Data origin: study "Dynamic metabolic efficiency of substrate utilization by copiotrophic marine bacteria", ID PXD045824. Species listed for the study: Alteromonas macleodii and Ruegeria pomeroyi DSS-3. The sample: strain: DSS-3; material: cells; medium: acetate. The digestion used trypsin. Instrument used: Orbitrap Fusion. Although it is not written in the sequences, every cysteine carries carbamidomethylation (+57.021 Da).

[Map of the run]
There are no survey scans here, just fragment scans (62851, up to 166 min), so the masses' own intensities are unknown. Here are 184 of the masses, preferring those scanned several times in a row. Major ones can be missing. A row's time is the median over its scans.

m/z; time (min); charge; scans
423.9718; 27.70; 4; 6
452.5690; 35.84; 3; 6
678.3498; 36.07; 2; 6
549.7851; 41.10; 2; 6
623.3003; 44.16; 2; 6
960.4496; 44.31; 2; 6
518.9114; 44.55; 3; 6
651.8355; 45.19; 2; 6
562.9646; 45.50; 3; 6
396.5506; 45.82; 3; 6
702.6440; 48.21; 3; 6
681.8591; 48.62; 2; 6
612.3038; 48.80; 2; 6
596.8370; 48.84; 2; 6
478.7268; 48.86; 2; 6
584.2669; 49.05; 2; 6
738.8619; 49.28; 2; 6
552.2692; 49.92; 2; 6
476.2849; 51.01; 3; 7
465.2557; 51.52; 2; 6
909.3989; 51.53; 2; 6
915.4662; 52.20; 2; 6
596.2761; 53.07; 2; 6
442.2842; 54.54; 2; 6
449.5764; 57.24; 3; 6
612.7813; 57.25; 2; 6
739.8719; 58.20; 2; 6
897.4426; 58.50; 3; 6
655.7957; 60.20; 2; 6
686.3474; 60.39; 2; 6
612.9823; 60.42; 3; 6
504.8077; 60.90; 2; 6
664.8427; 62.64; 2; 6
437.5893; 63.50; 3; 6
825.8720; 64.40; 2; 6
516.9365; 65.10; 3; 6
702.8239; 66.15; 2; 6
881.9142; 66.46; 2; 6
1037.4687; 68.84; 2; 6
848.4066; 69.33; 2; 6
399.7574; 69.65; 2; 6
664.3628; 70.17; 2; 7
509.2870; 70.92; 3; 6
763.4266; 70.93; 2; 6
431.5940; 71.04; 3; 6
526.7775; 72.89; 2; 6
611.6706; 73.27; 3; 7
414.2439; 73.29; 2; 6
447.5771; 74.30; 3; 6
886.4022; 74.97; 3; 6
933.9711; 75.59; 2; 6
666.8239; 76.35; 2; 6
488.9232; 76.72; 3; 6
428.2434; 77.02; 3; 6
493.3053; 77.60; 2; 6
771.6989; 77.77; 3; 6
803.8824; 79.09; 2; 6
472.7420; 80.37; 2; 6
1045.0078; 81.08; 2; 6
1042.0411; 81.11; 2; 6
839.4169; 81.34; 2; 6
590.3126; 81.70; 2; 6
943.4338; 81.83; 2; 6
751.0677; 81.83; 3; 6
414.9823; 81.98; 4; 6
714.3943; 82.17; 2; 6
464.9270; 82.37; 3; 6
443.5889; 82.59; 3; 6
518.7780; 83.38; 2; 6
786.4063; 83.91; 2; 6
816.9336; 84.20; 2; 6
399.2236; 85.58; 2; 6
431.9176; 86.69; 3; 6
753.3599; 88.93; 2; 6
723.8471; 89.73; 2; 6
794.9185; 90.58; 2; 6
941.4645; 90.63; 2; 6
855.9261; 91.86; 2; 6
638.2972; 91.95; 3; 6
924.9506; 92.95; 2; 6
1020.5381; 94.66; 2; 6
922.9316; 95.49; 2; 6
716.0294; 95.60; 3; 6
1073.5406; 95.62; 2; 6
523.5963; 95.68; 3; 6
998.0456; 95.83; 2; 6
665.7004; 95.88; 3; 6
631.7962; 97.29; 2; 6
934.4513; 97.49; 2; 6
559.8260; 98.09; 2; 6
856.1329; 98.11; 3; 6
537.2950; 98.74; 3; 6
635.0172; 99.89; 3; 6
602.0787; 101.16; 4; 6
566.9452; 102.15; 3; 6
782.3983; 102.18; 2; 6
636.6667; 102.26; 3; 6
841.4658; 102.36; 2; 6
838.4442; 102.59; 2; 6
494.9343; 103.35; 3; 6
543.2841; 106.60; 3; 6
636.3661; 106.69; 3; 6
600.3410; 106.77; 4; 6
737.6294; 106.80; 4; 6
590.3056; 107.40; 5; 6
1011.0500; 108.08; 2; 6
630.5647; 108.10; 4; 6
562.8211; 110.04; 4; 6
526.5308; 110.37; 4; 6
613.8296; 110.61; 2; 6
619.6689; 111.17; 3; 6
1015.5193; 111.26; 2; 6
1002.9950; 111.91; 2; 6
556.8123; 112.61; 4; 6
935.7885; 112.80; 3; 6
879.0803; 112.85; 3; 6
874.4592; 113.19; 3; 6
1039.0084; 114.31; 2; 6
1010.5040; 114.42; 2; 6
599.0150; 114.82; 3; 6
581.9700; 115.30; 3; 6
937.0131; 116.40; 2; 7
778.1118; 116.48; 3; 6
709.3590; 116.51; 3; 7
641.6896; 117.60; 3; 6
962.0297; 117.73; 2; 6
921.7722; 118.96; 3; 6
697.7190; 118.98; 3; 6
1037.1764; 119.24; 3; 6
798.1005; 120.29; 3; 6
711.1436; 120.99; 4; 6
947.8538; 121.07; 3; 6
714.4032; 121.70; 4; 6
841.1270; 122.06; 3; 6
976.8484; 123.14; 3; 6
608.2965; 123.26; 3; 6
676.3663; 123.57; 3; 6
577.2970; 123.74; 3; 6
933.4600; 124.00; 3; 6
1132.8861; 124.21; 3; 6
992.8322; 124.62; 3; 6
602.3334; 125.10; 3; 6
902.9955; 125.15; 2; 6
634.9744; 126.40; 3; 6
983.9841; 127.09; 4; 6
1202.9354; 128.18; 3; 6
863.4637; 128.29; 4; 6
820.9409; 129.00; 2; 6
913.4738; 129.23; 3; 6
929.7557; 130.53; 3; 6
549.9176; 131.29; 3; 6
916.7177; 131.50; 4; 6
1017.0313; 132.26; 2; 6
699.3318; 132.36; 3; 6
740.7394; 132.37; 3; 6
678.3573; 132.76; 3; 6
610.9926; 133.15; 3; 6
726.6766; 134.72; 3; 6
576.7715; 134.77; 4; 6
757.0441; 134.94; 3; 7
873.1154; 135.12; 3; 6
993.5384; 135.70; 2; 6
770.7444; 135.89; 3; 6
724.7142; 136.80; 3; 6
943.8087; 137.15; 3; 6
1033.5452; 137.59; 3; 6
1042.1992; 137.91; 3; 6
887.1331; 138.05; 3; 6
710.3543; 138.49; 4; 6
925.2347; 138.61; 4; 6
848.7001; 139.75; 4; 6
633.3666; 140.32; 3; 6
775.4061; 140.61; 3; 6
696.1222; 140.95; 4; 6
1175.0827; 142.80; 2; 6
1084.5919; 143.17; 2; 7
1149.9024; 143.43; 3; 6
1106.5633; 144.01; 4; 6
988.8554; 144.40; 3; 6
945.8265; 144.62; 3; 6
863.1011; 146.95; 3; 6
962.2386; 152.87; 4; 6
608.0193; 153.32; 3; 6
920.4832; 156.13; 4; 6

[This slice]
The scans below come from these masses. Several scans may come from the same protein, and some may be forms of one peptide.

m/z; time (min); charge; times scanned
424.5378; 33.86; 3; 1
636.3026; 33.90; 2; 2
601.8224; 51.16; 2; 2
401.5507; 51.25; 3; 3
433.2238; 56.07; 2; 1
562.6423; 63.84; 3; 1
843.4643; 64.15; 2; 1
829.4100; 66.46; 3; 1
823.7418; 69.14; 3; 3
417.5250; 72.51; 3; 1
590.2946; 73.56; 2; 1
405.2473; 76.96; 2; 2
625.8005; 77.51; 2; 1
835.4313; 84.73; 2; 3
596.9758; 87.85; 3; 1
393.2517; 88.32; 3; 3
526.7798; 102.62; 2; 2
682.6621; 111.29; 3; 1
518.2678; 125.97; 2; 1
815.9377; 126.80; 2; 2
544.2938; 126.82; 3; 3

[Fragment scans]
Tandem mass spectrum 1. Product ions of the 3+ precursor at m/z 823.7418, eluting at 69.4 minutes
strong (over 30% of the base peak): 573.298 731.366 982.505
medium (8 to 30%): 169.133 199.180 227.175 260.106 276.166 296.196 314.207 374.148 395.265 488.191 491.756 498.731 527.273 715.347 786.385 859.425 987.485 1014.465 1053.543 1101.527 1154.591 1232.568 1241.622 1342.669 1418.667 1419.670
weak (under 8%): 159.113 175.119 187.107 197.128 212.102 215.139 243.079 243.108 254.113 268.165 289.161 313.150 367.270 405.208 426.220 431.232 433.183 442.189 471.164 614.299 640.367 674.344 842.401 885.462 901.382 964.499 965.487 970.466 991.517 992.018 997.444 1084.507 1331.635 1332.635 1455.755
Fragment assignments: 169.133 (int PV-CO) | 175.119 (y1) | 197.128 (int PV) | 212.102 (int NP) | 215.139 (int TL) | 243.079 (b2-NH3) | 243.108 (int QN) | 260.106 (b2) | 268.165 (int APV) | 289.161 (y3) | 313.150 (int PNT) | 374.148 (b3) | 426.220 (y4) | 471.164 (b4-NH3) | 488.191 (b4) | 491.756 (y10^2) | 527.273 (y5) | 614.299 (y6) | 640.367 (int PNTTLI) | 715.347 (y7) | 786.385 (y8) | 901.382 (b8) | 964.499 (y10-H2O) | 965.487 (y10-NH3) | 982.505 (y10) | 991.517 (y20^2) | 992.018 (y20^2 M+1) | 997.444 (b9-NH3) | 1014.465 (b9) | 1053.543 (y11) | 1154.591 (y12) | 1241.622 (y13) | 1342.669 (y14) | 1455.755 (y15)
Best match: MQNNPNTTLITSTAPVATSTHGGR
Match probability: 99%
Next best: nothing close
Probable co-eluting peptide: LLSVMNQQGTPAETR (2+), giving 227.175 (b2) | 276.166 (y2) | 314.207 (b3) | 405.208 (y3) | 573.298 (y5) | 674.344 (y6) | 731.366 (y7) | 859.425 (y8) | 987.485 (y9) | 1101.527 (y10) | 1232.568 (y11) | 1331.635 (y12) | 1418.667 (y13)

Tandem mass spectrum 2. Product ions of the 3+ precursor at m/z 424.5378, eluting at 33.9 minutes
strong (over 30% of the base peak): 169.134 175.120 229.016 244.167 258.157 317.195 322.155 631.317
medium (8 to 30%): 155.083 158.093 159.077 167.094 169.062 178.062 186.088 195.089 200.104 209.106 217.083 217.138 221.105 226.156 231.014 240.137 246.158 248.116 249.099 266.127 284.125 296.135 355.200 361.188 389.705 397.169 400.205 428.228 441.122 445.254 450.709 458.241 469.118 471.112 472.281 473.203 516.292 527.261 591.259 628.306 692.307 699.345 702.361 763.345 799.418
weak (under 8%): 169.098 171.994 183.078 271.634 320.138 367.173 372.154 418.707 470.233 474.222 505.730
Fragment assignments: 158.093 (a2) | 169.062 (b2-NH3) | 175.120 (y1) | 186.088 (b2) | 246.158 (y2) | 284.125 (int PAD) | 317.195 (y3) | 372.154 (b4) | 400.205 (y8^2) | 428.228 (y4-NH3) | 445.254 (y4) | 473.203 (b5) | 516.292 (y5) | 631.317 (y6) | 702.361 (y7) | 799.418 (y8)
Best match: ANADTPADAQAAR
Match probability: 99%
Next best: nothing close

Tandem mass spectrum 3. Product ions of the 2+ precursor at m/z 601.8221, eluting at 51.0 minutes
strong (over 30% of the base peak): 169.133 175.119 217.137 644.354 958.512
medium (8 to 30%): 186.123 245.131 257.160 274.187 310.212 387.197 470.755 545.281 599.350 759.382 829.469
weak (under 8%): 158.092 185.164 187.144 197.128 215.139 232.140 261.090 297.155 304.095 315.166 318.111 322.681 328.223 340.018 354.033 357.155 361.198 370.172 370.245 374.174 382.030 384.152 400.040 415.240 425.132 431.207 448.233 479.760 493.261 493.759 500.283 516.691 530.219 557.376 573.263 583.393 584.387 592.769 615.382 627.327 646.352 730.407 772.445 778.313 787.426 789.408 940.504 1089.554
Fragment assignments: 158.092 (y1-NH3) | 169.133 (int PV-CO) | 175.119 (y1) | 186.123 (int GK) | 197.128 (int PV) | 217.137 (a2) | 245.131 (b2) | 261.090 (int ME) | 297.155 (int EGK-H2O) | 315.166 (int EGK) | 318.111 (int MEG) | 322.681 (y5^2) | 374.174 (b3) | 415.240 (y7^2) | 431.207 (y3-NH3) | 448.233 (y3) | 470.755 (y8-H2O^2) | 479.760 (y8^2) | 545.281 (y9^2) | 627.327 (y5-NH3) | 644.354 (y5) | 772.445 (y6) | 829.469 (y7) | 940.504 (y8-H2O) | 958.512 (y8) | 1089.554 (y9)
Best match: IMEGKPVCIR
Match probability: 99%
Next best: nothing close

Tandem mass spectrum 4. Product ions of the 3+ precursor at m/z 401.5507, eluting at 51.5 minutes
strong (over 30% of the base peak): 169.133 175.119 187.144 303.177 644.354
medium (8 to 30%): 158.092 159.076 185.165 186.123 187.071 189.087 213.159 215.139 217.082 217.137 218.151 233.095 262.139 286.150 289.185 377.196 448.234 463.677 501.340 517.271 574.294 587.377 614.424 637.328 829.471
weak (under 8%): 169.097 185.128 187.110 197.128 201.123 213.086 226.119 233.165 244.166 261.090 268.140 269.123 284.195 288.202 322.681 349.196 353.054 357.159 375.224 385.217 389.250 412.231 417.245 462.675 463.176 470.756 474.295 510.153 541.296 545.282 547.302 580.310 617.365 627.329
Same neutral mass as scan 3, in a different charge state. Shared peaks include scan 3's y1, y3, y5, y5^2, y7 and y9^2.
Fragment assignments: 158.092 (y1-NH3) | 175.119 (y1) | 217.137 (a2) | 288.202 (y2) | 322.681 (y5^2) | 357.159 (int PVC) | 448.234 (y3) | 470.756 (y8-H2O^2) | 545.282 (y9^2) | 547.302 (y4) | 627.329 (y5-NH3) | 644.354 (y5) | 829.471 (y7)
Best match: IMEGKPVCIR
Match probability: 99%
Next best: nothing close

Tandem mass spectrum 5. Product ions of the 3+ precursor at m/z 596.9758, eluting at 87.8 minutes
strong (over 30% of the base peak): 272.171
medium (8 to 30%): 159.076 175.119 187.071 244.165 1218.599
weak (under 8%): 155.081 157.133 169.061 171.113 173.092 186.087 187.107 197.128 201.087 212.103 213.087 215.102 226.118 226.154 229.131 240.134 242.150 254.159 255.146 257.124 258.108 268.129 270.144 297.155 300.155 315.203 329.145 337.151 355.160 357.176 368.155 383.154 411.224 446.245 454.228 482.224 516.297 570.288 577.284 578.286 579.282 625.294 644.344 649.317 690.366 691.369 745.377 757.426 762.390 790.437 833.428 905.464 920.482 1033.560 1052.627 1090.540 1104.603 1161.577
Fragment assignments: 159.076 (a2) | 169.061 (b2-H2O) | 171.113 (int LG) | 173.092 (int AE-CO) | 175.119 (y1) | 186.087 (int GAG) | 187.071 (b2) | 201.087 (int AE) | 213.087 (int DP) | 242.150 (int ALG) | 254.159 (y2-H2O) | 255.146 (y2-NH3) | 257.124 (int GAGA) | 258.108 (int GAE) | 272.171 (y2) | 300.155 (b3) | 329.145 (int AGAE) | 357.176 (b4) | 757.426 (y6) | 920.482 (y7) | 1033.560 (y8) | 1104.603 (y9)
Best match: DALGAGAEALYLEKDPR
Match probability: 99%
Next best: nothing close

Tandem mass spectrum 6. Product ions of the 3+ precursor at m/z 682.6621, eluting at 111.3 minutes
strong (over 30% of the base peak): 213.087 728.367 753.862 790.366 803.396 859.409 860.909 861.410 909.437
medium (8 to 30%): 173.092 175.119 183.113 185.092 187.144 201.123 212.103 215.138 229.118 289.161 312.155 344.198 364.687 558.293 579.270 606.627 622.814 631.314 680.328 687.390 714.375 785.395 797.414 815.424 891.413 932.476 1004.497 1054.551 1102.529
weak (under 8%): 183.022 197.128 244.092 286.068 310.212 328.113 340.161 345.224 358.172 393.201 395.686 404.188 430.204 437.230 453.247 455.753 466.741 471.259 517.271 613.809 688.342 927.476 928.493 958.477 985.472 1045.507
Fragment assignments: 175.119 (y1) | 201.123 (a2) | 229.118 (b2) | 244.092 (int ADG) | 312.155 (int PDV) | 328.113 (int DPD) | 344.198 (y6^2) | 345.224 (y3) | 393.201 (y7-NH3^2) | 437.230 (y8^2) | 558.293 (y10^2) | 606.627 (y16^3) | 613.809 (y11-H2O^2) | 622.814 (y11^2) | 680.328 (y12^2) | 687.390 (y6) | 753.862 (y13^2) | 785.395 (y7-NH3) | 803.396 (y14^2) | 860.909 (y15^2) | 861.410 (y15^2 M+1) | 909.437 (y16^2) | 985.472 (y9-NH3)
Best match: LDPDVFDEIEADGREGLR
Match probability: 99%
Next best: nothing close

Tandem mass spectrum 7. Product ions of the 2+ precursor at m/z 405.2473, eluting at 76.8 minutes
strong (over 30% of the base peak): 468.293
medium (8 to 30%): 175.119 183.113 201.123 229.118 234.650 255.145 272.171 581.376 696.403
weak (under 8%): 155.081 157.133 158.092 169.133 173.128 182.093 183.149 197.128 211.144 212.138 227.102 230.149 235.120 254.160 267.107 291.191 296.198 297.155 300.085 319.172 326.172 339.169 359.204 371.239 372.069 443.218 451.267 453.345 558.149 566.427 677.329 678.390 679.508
Fragment assignments: 158.092 (y1-NH3) | 169.133 (int PV-CO) | 175.119 (y1) | 183.149 (int LP-CO) | 197.128 (int PV) | 201.123 (a2) | 211.144 (int LP) | 229.118 (b2) | 234.650 (y4^2) | 254.160 (y2-H2O) | 255.145 (y2-NH3) | 272.171 (y2) | 291.191 (y5^2) | 326.172 (int DLP) | 371.239 (y3) | 451.267 (y4-NH3) | 468.293 (y4) | 581.376 (y5) | 678.390 (y6-H2O) | 696.403 (y6)
Best match: LDLPVPR
Match probability: 99%
Next best: nothing close

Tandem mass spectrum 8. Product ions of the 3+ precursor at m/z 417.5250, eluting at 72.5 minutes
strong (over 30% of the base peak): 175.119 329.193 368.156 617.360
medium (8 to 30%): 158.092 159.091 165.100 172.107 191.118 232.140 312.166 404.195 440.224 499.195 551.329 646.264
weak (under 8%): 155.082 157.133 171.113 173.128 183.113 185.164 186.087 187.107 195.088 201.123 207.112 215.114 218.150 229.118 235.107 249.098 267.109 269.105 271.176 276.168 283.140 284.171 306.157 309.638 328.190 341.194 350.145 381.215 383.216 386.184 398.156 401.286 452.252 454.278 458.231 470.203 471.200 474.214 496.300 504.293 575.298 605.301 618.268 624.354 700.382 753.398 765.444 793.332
Fragment assignments: 155.082 (int PG) | 158.092 (y1-NH3) | 165.100 (y3^2) | 175.119 (y1) | 215.114 (y2-NH3) | 232.140 (y2) | 249.098 (int EH-H2O) | 267.109 (int EH) | 269.105 (int HM) | 312.166 (y3-NH3) | 329.193 (y3) | 350.145 (b3-H2O) | 368.156 (b3) | 440.224 (y4-H2O) | 458.231 (y4) | 471.200 (a4) | 499.195 (b4) | 605.301 (y5) | 618.268 (a5) | 646.264 (b5) | 793.332 (b6)
Best match: TEHMFFEPGR
Match probability: 99%
Next best: nothing close

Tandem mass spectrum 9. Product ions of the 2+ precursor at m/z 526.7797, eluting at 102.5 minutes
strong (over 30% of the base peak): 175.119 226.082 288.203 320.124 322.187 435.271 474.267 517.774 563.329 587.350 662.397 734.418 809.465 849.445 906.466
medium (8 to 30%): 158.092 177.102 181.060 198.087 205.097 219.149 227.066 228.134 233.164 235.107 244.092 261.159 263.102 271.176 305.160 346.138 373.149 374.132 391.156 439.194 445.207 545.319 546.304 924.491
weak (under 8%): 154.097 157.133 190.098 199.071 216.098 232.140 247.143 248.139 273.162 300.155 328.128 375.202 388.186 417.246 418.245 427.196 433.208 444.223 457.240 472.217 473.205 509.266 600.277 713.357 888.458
Fragment assignments: 158.092 (y1-NH3) | 175.119 (y1) | 216.098 (a2) | 219.149 (int FV-CO) | 226.082 (b2-H2O) | 227.066 (b2-NH3) | 228.134 (int VQ) | 233.164 (int LF-CO) | 235.107 (int DF-CO) | 244.092 (b2) | 247.143 (int FV) | 261.159 (int LF) | 263.102 (int DF) | 305.160 (y2-NH3) | 322.187 (y2) | 373.149 (b3-H2O) | 374.132 (b3-NH3) | 375.202 (int FVQ) | 391.156 (b3) | 418.245 (y3-NH3) | 435.271 (y3) | 472.217 (b4-H2O) | 473.205 (b4-NH3) | 517.774 (prec-H2O^2) | 545.319 (y4-H2O) | 546.304 (y4-NH3) | 563.329 (y4) | 600.277 (b5-H2O) | 662.397 (y5) | 713.357 (b6-H2O) | 809.465 (y6) | 924.491 (y7)
Best match: QDFVQLFR
Match probability: 99%
Next best: nothing close

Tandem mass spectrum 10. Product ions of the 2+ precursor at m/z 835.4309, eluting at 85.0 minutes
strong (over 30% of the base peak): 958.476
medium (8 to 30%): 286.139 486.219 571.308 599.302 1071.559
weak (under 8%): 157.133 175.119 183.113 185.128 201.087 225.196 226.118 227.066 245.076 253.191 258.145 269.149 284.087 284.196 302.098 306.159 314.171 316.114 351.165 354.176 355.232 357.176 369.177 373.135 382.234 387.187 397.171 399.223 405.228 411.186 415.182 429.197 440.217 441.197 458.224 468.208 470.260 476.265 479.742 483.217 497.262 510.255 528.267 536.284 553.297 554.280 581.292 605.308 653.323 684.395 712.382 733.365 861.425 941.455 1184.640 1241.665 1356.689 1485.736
Fragment assignments: 157.133 (a2) | 175.119 (y1) | 185.128 (b2) | 201.087 (int AE) | 226.118 (int PQ) | 227.066 (int ED-H2O) | 245.076 (int ED) | 284.087 (int EDG-H2O) | 284.196 (int GII) | 286.139 (int DGI) | 302.098 (int EDG) | 306.159 (y2) | 314.171 (b3) | 316.114 (int AED) | 354.176 (int PQQ) | 373.135 (int AEDG) | 399.223 (int DGII) | 405.228 (y3) | 411.186 (b4-H2O) | 415.182 (int EDGI) | 429.197 (b4) | 458.224 (a5) | 468.208 (b5-H2O) | 476.265 (y4) | 479.742 (y8^2) | 483.217 (int PQQE) | 486.219 (b5) | 536.284 (y9^2) | 571.308 (a6) | 581.292 (b6-H2O) | 599.302 (b6) | 605.308 (y5) | 653.323 (int PQQEAV) | 684.395 (a7) | 712.382 (b7) | 733.365 (y6) | 861.425 (y7) | 941.455 (y8-NH3) | 958.476 (y8) | 1071.559 (y9) | 1184.640 (y10) | 1241.665 (y11) | 1356.689 (y12) | 1485.736 (y13)
Best match: LAEDGIIPQQEAVMR
Match probability: 99%
Next best: nothing close

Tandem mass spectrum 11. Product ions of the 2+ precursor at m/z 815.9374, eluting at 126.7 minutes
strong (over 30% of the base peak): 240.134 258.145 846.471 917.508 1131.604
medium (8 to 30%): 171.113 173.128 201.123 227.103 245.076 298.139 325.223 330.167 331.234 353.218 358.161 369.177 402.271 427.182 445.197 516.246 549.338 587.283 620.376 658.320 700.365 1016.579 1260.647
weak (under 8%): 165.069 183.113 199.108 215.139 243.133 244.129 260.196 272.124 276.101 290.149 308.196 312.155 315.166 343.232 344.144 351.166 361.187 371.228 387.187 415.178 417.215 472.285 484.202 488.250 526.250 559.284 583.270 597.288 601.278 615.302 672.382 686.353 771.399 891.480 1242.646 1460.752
Fragment assignments: 171.113 (b2) | 173.128 (int IS-CO) | 183.113 (int IS-H2O) | 199.108 (int PE-CO) | 201.123 (int IS) | 215.139 (int LE-CO) | 227.103 (int PE) | 240.134 (b3-H2O) | 243.133 (int LE) | 245.076 (int ED) | 258.145 (b3) | 260.196 (y2) | 290.149 (int AFA) | 298.139 (int APE) | 312.155 (int SLE-H2O) | 330.167 (int SLE) | 331.234 (y3) | 343.232 (a4) | 344.144 (int EDV) | 353.218 (b4-H2O) | 358.161 (int LED) | 361.187 (int AFAA) | 369.177 (int APEA) | 371.228 (b4) | 402.271 (y4) | 516.246 (int PEAFA) | 549.338 (y5) | 587.283 (int PEAFAA) | 597.288 (b6-H2O) | 615.302 (b6) | 620.376 (y6) | 846.471 (y8) | 917.508 (y9) | 1016.579 (y10) | 1131.604 (y11) | 1242.646 (y12-H2O) | 1260.647 (y12) | 1460.752 (y14)
Best match: GISLEDVAPEAFAALK
Match probability: 99%
Next best: nothing close

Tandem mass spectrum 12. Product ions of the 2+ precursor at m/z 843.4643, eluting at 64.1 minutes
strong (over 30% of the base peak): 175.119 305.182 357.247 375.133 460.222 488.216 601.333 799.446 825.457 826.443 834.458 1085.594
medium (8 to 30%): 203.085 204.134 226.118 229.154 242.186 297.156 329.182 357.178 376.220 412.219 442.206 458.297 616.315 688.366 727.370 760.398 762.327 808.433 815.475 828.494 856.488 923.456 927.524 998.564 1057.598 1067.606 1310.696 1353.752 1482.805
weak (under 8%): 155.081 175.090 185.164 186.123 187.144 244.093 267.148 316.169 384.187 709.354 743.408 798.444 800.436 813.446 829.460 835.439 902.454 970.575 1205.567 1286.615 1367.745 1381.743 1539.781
Fragment assignments: 186.123 (y2-H2O) | 204.134 (y2) | 226.118 (int PGA) | 297.156 (int PGAA) | 305.182 (y3) | 376.220 (y4) | 601.333 (y7) | 688.366 (y8) | 743.408 (b7) | 828.494 (a8) | 834.458 (prec-H2O^2) | 856.488 (b8) | 927.524 (b9) | 970.575 (a10) | 998.564 (b10) | 1057.598 (a11) | 1085.594 (b11) | 1310.696 (b14) | 1353.752 (a15) | 1381.743 (b15) | 1482.805 (b16)
Best match: RDVLTTGIAASPGAATGK
Match probability: 90%
Next best: nothing close

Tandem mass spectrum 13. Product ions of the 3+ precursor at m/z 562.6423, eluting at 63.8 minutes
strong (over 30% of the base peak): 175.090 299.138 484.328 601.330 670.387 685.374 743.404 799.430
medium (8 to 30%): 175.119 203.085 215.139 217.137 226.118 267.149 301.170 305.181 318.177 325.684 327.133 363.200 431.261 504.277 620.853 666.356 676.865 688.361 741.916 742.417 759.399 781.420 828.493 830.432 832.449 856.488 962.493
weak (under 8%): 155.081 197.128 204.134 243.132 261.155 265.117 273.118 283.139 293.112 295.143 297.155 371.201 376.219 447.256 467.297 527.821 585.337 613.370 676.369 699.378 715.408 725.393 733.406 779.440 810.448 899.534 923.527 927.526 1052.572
Same neutral mass as scan 12, at another charge and at about the same time. Shared peaks include that scan's b7, b8, b9, y2, y3, y4, y7 and y8.
Fragment assignments: 204.134 (y2) | 226.118 (int PGA) | 297.155 (int PGAA) | 301.170 (y7^2) | 305.181 (y3) | 363.200 (b7-H2O^2) | 371.201 (b3) | 376.219 (y4) | 447.256 (y5) | 504.277 (y6) | 585.337 (b5) | 601.330 (y7) | 688.361 (y8) | 699.378 (y16-NH3^2) | 715.408 (a7) | 725.393 (b7-H2O) | 743.404 (b7) | 759.399 (y9) | 828.493 (a8) | 830.432 (y10) | 856.488 (b8) | 899.534 (a9) | 927.526 (b9)
Best match: RDVLTTGIAASPGAATGK
Match probability: 99%
Next best: nothing close
Probable co-eluting peptide: YYEGEPVIR (2+), giving 175.119 (y1) | 327.133 (b2) | 613.370 (y5) | 670.387 (y6) | 799.430 (y7) | 962.493 (y8)

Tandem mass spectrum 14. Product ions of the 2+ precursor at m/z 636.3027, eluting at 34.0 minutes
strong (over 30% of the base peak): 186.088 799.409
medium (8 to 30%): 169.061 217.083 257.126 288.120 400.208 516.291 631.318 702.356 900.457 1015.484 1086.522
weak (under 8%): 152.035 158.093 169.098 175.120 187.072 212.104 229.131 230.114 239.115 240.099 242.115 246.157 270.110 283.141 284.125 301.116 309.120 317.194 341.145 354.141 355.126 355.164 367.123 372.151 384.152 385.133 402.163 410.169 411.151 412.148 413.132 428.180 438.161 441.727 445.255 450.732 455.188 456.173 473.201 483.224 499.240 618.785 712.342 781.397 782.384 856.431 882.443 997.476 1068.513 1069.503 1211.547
The same neutral mass as scan 2, at another charge and at about the same time. The peaks in common include that scan's y2, y3, y4, y5, y6, y7, y8 and y8^2.
Fragment assignments: 158.093 (a2) | 169.061 (b2-NH3) | 169.098 (int PA) | 175.120 (y1) | 186.088 (b2) | 187.072 (int AD) | 217.083 (int DT) | 229.131 (a3) | 239.115 (b3-H2O) | 240.099 (b3-NH3) | 246.157 (y2) | 257.126 (b3) | 270.110 (int ADT-H2O) | 284.125 (int PAD) | 288.120 (int ADT) | 301.116 (int NAD) | 317.194 (y3) | 354.141 (b4-H2O) | 355.126 (b4-NH3) | 355.164 (int PADA) | 372.151 (b4) | 400.208 (y8^2) | 402.163 (int NADT) | 441.727 (y9-H2O^2) | 445.255 (y4) | 450.732 (y9^2) | 455.188 (b5-H2O) | 456.173 (b5-NH3) | 473.201 (b5) | 483.224 (int PADAQ) | 499.240 (y10-H2O^2) | 516.291 (y5) | 631.318 (y6) | 702.356 (y7) | 781.397 (y8-H2O) | 782.384 (y8-NH3) | 799.409 (y8) | 882.443 (y9-H2O) | 900.457 (y9) | 997.476 (y10-H2O) | 1015.484 (y10) | 1068.513 (y11-H2O) | 1069.503 (y11-NH3) | 1086.522 (y11)
Best match: ANADTPADAQAAR
Match probability: 99%
Next best: nothing close

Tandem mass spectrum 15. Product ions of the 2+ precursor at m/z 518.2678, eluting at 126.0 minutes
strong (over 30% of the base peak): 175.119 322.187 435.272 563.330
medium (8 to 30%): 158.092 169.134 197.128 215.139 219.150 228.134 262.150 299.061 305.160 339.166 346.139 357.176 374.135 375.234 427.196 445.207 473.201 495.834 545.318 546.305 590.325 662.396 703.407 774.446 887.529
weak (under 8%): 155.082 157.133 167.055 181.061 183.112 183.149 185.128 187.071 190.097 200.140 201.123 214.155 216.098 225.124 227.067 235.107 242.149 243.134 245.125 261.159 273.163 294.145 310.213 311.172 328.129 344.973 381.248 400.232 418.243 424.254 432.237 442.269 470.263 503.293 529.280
Relative to scan 9, the neutral mass is about 17.02 Da lighter. Recurring here: scan 9's y1, y2, y3, y4 and y5. Shifted by that mass: scan 9's b2 to 227.067, b3 to 374.135.
Fragment assignments: 158.092 (y1-NH3) | 175.119 (y1) | 200.140 (int VQ-CO) | 214.155 (int QL-CO) | 227.067 (b2) | 228.134 (int VQ) | 242.149 (int QL) | 261.159 (int LF) | 305.160 (y2-NH3) | 322.187 (y2) | 346.139 (a3) | 374.135 (b3) | 418.243 (y3-NH3) | 435.272 (y3) | 445.207 (a4) | 473.201 (b4) | 545.318 (y4-H2O) | 546.305 (y4-NH3) | 563.330 (y4) | 662.396 (y5)
Best match: (pyro)-QDFVQLFR
Match probability: 99%
Next best: nothing close
Probable co-eluting peptide: ELNIPVIALSQLSR (3+), giving 243.134 (b2) | 262.150 (y2) | 357.176 (b3) | 375.234 (y3) | 470.263 (b4) | 503.293 (y4) | 590.325 (y5) | 703.407 (y6) | 774.446 (y7) | 887.529 (y8)

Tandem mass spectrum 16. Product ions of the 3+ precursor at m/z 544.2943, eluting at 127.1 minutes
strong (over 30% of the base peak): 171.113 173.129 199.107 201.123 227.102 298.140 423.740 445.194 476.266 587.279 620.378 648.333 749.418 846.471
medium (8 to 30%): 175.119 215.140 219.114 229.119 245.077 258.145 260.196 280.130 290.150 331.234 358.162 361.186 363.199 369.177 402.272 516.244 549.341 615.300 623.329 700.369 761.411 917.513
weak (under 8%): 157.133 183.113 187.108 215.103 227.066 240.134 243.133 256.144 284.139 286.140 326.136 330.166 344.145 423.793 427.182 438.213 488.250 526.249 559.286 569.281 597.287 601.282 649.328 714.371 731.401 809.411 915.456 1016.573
Same neutral mass as scan 11, in a different charge state and at about the same time. Recurring here: that scan's y2, y3, y4, y5, y6, y8, y9 and y10.
Fragment assignments: 171.113 (b2) | 240.134 (b3-H2O) | 258.145 (b3) | 260.196 (y2) | 280.130 (int APE-H2O) | 286.140 (int DVA) | 290.150 (int AFA) | 298.140 (int APE) | 326.136 (int EDV-H2O) | 330.166 (int SLE) | 331.234 (y3) | 344.145 (int EDV) | 358.162 (int LED) | 361.186 (int AFAA) | 369.177 (int APEA) | 402.272 (y4) | 423.740 (y8^2) | 445.194 (int SLED) | 516.244 (int PEAFA) | 549.341 (y5) | 587.279 (int PEAFAA) | 597.287 (b6-H2O) | 615.300 (b6) | 620.378 (y6) | 714.371 (b7) | 731.401 (y7-H2O) | 749.418 (y7) | 846.471 (y8) | 917.513 (y9) | 1016.573 (y10)
Best match: GISLEDVAPEAFAALK
Match probability: 99%
Next best: nothing close

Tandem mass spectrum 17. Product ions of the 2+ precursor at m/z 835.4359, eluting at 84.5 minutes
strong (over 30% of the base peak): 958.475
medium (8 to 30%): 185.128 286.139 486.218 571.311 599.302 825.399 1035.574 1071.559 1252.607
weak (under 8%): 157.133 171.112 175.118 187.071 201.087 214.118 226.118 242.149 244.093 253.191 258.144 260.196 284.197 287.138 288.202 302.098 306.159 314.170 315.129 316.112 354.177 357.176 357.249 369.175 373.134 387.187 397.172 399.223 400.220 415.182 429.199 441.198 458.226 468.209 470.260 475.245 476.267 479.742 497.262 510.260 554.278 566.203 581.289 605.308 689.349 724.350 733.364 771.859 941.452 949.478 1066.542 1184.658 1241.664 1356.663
The same precursor as scan 10. Shared peaks include that scan's y2, y4, y5, y6, y8, y8^2, y9 and y11.
Fragment assignments: 157.133 (a2) | 171.112 (int GI) | 175.118 (y1) | 185.128 (b2) | 201.087 (int AE) | 226.118 (int PQ) | 284.197 (int GII) | 286.139 (int DGI) | 302.098 (int EDG) | 306.159 (y2) | 314.170 (b3) | 316.112 (int AED) | 354.177 (int PQQ) | 373.134 (int AEDG) | 399.223 (int DGII) | 415.182 (int EDGI) | 429.199 (b4) | 458.226 (a5) | 468.209 (b5-H2O) | 476.267 (y4) | 479.742 (y8^2) | 486.218 (b5) | 571.311 (a6) | 581.289 (b6-H2O) | 599.302 (b6) | 605.308 (y5) | 733.364 (y6) | 941.452 (y8-NH3) | 958.475 (y8) | 1071.559 (y9) | 1241.664 (y11)
Best match: LAEDGIIPQQEAVMR
Match probability: 99%
Next best: nothing close

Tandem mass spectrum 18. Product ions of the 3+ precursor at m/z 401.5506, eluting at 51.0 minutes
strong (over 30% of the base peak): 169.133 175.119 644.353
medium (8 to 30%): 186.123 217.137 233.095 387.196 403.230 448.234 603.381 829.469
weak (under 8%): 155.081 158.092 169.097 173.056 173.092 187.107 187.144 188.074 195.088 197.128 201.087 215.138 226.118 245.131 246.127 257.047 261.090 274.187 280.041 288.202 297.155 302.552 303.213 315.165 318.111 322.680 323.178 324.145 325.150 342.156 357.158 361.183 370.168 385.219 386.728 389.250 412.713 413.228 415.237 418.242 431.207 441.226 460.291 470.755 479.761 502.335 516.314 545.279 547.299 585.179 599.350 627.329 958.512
The same precursor as scan 4. Shared peaks include that scan's y1, y2, y3, y4, y5, y5^2, y7 and y9^2.
Fragment assignments: 158.092 (y1-NH3) | 169.133 (int PV-CO) | 175.119 (y1) | 186.123 (int GK) | 197.128 (int PV) | 217.137 (a2) | 233.095 (int ME-CO) | 245.131 (b2) | 261.090 (int ME) | 288.202 (y2) | 297.155 (int EGK-H2O) | 315.165 (int EGK) | 318.111 (int MEG) | 322.680 (y5^2) | 357.158 (int PVC) | 386.728 (y6^2) | 415.237 (y7^2) | 431.207 (y3-NH3) | 448.234 (y3) | 470.755 (y8-H2O^2) | 479.761 (y8^2) | 545.279 (y9^2) | 547.299 (y4) | 627.329 (y5-NH3) | 644.353 (y5) | 829.469 (y7) | 958.512 (y8)
Best match: IMEGKPVCIR
Match probability: 99%
Next best: nothing close

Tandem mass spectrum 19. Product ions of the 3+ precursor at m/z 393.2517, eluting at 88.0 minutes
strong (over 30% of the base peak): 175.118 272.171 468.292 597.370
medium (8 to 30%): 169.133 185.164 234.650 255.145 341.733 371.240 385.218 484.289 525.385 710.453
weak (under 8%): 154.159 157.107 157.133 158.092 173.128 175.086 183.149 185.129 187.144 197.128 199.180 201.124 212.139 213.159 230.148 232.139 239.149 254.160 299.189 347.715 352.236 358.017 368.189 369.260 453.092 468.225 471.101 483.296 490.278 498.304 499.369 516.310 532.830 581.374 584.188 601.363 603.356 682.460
Relative to scan 7, the neutral mass is about 368.25 Da heavier. The peaks in common include scan 7's y1, y2, y3, y4, y4^2 and y5. Shifted by that mass: scan 7's b2 to 597.370 (b5 here).
Fragment assignments: 157.107 (y1-H2O) | 158.092 (y1-NH3) | 169.133 (int PV-CO) | 175.118 (y1) | 185.164 (a2) | 197.128 (int PV) | 213.159 (b2) | 234.650 (y4^2) | 254.160 (y2-H2O) | 255.145 (y2-NH3) | 272.171 (y2) | 299.189 (b5^2) | 352.236 (b3-NH3) | 369.260 (b3) | 371.240 (y3) | 385.218 (int RLD) | 468.292 (y4) | 483.296 (y8^2) | 484.289 (int VRLD) | 498.304 (int RLDL) | 532.830 (y9^2) | 581.374 (y5) | 597.370 (b5) | 682.460 (a6) | 710.453 (b6)
Best match: LVRLDLPVPR
Match probability: 99%
Next best: nothing close

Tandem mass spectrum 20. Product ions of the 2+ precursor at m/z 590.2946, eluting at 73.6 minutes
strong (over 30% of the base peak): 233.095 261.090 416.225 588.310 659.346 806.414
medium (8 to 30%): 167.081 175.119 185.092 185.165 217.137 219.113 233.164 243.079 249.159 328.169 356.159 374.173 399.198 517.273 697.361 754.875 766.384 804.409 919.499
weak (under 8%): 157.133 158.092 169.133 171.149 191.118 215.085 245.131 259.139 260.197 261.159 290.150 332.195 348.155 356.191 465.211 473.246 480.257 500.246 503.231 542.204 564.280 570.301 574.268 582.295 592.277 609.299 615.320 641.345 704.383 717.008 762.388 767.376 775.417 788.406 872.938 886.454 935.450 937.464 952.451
Fragment assignments: 158.092 (y1-NH3) | 167.081 (int PS-H2O) | 175.119 (y1) | 185.092 (int PS) | 191.118 (int FA-CO) | 217.137 (int MI-CO) | 219.113 (int FA) | 233.095 (a2) | 233.164 (int IF-CO) | 243.079 (b2-H2O) | 245.131 (int MI) | 259.139 (y5^2) | 261.090 (b2) | 261.159 (int IF) | 290.150 (int FAA) | 332.195 (int IFA) | 374.173 (b3) | 399.198 (y4-NH3) | 416.225 (y4) | 500.246 (y5-NH3) | 503.231 (b4-H2O) | 517.273 (y5) | 570.301 (y6-H2O) | 574.268 (b5-H2O) | 588.310 (y6) | 592.277 (b5) | 659.346 (y7) | 788.406 (y8-H2O) | 806.414 (y8) | 919.499 (y9)
Best match: EMIFAATPSGR
Match probability: 99%
Next best: nothing close

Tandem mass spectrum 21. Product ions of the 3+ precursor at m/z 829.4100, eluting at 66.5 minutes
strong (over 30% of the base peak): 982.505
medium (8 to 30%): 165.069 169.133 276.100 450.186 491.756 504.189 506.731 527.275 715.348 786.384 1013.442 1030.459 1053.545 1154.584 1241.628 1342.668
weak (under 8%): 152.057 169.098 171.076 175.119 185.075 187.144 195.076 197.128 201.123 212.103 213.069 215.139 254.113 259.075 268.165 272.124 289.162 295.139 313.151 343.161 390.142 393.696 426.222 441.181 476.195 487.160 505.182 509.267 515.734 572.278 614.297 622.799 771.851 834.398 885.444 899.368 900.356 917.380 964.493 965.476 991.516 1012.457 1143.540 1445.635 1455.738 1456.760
Fragment assignments: 169.098 (int AP) | 169.133 (int PV-CO) | 175.119 (y1) | 187.144 (int TL-CO) | 197.128 (int PV) | 212.103 (b2-CH4SO) | 215.139 (int TL) | 259.075 (b2-NH3) | 268.165 (int APV) | 276.100 (b2) | 289.162 (y3) | 295.139 (int PNT-H2O) | 313.151 (int PNT) | 390.142 (b3) | 393.696 (y8^2) | 426.222 (y4) | 476.195 (a4) | 487.160 (b4-NH3) | 491.756 (y10^2) | 504.189 (b4) | 509.267 (y5-H2O) | 527.275 (y5) | 614.297 (y6) | 715.348 (y7) | 786.384 (y8) | 885.444 (y9) | 899.368 (b8-H2O) | 900.356 (b8-NH3) | 917.380 (b8) | 964.493 (y10-H2O) | 965.476 (y10-NH3) | 982.505 (y10) | 991.516 (y20^2) | 1012.457 (b9-H2O) | 1013.442 (b9-NH3) | 1030.459 (b9) | 1053.545 (y11) | 1143.540 (b10) | 1154.584 (y12) | 1241.628 (y13) | 1342.668 (y14) | 1455.738 (y15)
Best match: M(ox)QNNPNTTLITSTAPVATSTHGGR with an M+1 precursor
Match probability: 99%
Next best: nothing close

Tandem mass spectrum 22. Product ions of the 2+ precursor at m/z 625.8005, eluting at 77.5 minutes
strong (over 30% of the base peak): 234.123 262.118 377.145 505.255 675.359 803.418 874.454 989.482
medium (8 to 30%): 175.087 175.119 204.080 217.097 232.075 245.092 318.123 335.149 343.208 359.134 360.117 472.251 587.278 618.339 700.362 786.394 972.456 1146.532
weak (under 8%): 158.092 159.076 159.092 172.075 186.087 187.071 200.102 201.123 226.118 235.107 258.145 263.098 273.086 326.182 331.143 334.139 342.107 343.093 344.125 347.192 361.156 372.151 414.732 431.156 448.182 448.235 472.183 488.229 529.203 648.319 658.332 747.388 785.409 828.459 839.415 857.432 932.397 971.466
Fragment assignments: 158.092 (y1-NH3) | 159.076 (int DA-CO) | 175.119 (y1) | 186.087 (int QG) | 187.071 (int DA) | 200.102 (int AQ) | 234.123 (a2) | 245.092 (b2-NH3) | 262.118 (b2) | 318.123 (y2-NH3) | 331.143 (int GLC) | 334.139 (int FDA) | 335.149 (y2) | 359.134 (b3-H2O) | 360.117 (b3-NH3) | 372.151 (int DAQG) | 377.145 (b3) | 431.156 (b4-NH3) | 448.182 (b4) | 448.235 (y3) | 488.229 (y4-NH3) | 505.255 (y4) | 618.339 (y5) | 658.332 (y6-NH3) | 675.359 (y6) | 786.394 (y7-NH3) | 803.418 (y7) | 857.432 (y8-NH3) | 874.454 (y8) | 971.466 (y9-H2O) | 972.456 (y9-NH3) | 989.482 (y9)
Best match: NFDAQGIGLCR
Match probability: 99%
Next best: nothing close

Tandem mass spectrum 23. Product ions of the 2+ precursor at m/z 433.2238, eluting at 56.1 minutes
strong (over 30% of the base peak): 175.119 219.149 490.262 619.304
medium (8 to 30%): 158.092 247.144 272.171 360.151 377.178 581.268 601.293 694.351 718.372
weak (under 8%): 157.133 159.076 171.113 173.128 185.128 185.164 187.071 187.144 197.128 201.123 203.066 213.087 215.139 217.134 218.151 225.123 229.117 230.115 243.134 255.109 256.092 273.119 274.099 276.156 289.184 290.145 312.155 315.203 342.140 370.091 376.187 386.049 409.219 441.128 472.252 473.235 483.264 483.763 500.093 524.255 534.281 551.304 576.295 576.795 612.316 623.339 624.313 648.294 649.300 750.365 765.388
Fragment assignments: 158.092 (y1-NH3) | 173.128 (int LS-CO) | 175.119 (y1) | 201.123 (int LS) | 203.066 (int SD) | 215.139 (int EL-CO) | 219.149 (a2) | 225.123 (int EL-H2O) | 229.117 (int VE) | 243.134 (int EL) | 247.144 (b2) | 273.119 (y2-NH3) | 290.145 (y2) | 360.151 (y3-NH3) | 376.187 (b3) | 377.178 (y3) | 472.252 (y4-H2O) | 473.235 (y4-NH3) | 490.262 (y4) | 601.293 (y5-H2O) | 619.304 (y5) | 718.372 (y6)
Best match: FVELSDR
Match probability: 99%
Next best: nothing close
Probable co-eluting peptide: VAIGDYAR (2+), giving 171.113 (b2) | 409.219 (y3) | 581.268 (y5) | 694.351 (y6) | 765.388 (y7)

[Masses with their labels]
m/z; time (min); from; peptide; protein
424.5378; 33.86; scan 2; ANADTPADAQAAR; ppdK
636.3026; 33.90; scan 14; ANADTPADAQAAR; ppdK
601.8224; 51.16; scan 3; IMEGKPVCIR; ppdK
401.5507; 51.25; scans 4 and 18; IMEGKPVCIR; ppdK
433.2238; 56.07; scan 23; FVELSDR; ppdK
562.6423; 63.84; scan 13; RDVLTTGIAASPGAATGK; ppdK
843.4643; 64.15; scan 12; RDVLTTGIAASPGAATGK; ppdK
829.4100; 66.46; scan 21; M(ox)QNNPNTTLITSTAPVATSTHGGR with an M+1 precursor; ppdK
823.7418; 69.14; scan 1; MQNNPNTTLITSTAPVATSTHGGR; ppdK
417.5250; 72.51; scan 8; TEHMFFEPGR; ppdK
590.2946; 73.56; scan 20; EMIFAATPSGR; ppdK
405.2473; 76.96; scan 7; LDLPVPR; ppdK
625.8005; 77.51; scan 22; NFDAQGIGLCR; ppdK
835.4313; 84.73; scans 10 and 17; LAEDGIIPQQEAVMR; ppdK
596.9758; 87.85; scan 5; DALGAGAEALYLEKDPR; ppdK
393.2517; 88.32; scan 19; LVRLDLPVPR; ppdK
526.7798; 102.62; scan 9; QDFVQLFR; ppdK
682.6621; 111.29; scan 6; LDPDVFDEIEADGREGLR; ppdK
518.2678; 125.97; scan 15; (pyro)-QDFVQLFR; ppdK
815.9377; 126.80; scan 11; GISLEDVAPEAFAALK; ppdK
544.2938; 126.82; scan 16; GISLEDVAPEAFAALK; ppdK

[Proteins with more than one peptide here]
- Scans 1, 2, 3, 4, 5, 6, 7, 8, 9, 10, 11, 12, 13, 14, 15, 16, 17, 18, 19, 20, 21, 22 and 23: 15 peptides of Pyruvate, phosphate dikinase (ppdK, Q5LTQ4). These scans cover residues 1-24, 31-40, 100-106, 130-147, 245-277, 324-338, 358-375, 508-541, 547-557 and 570-587 of its 849 residues.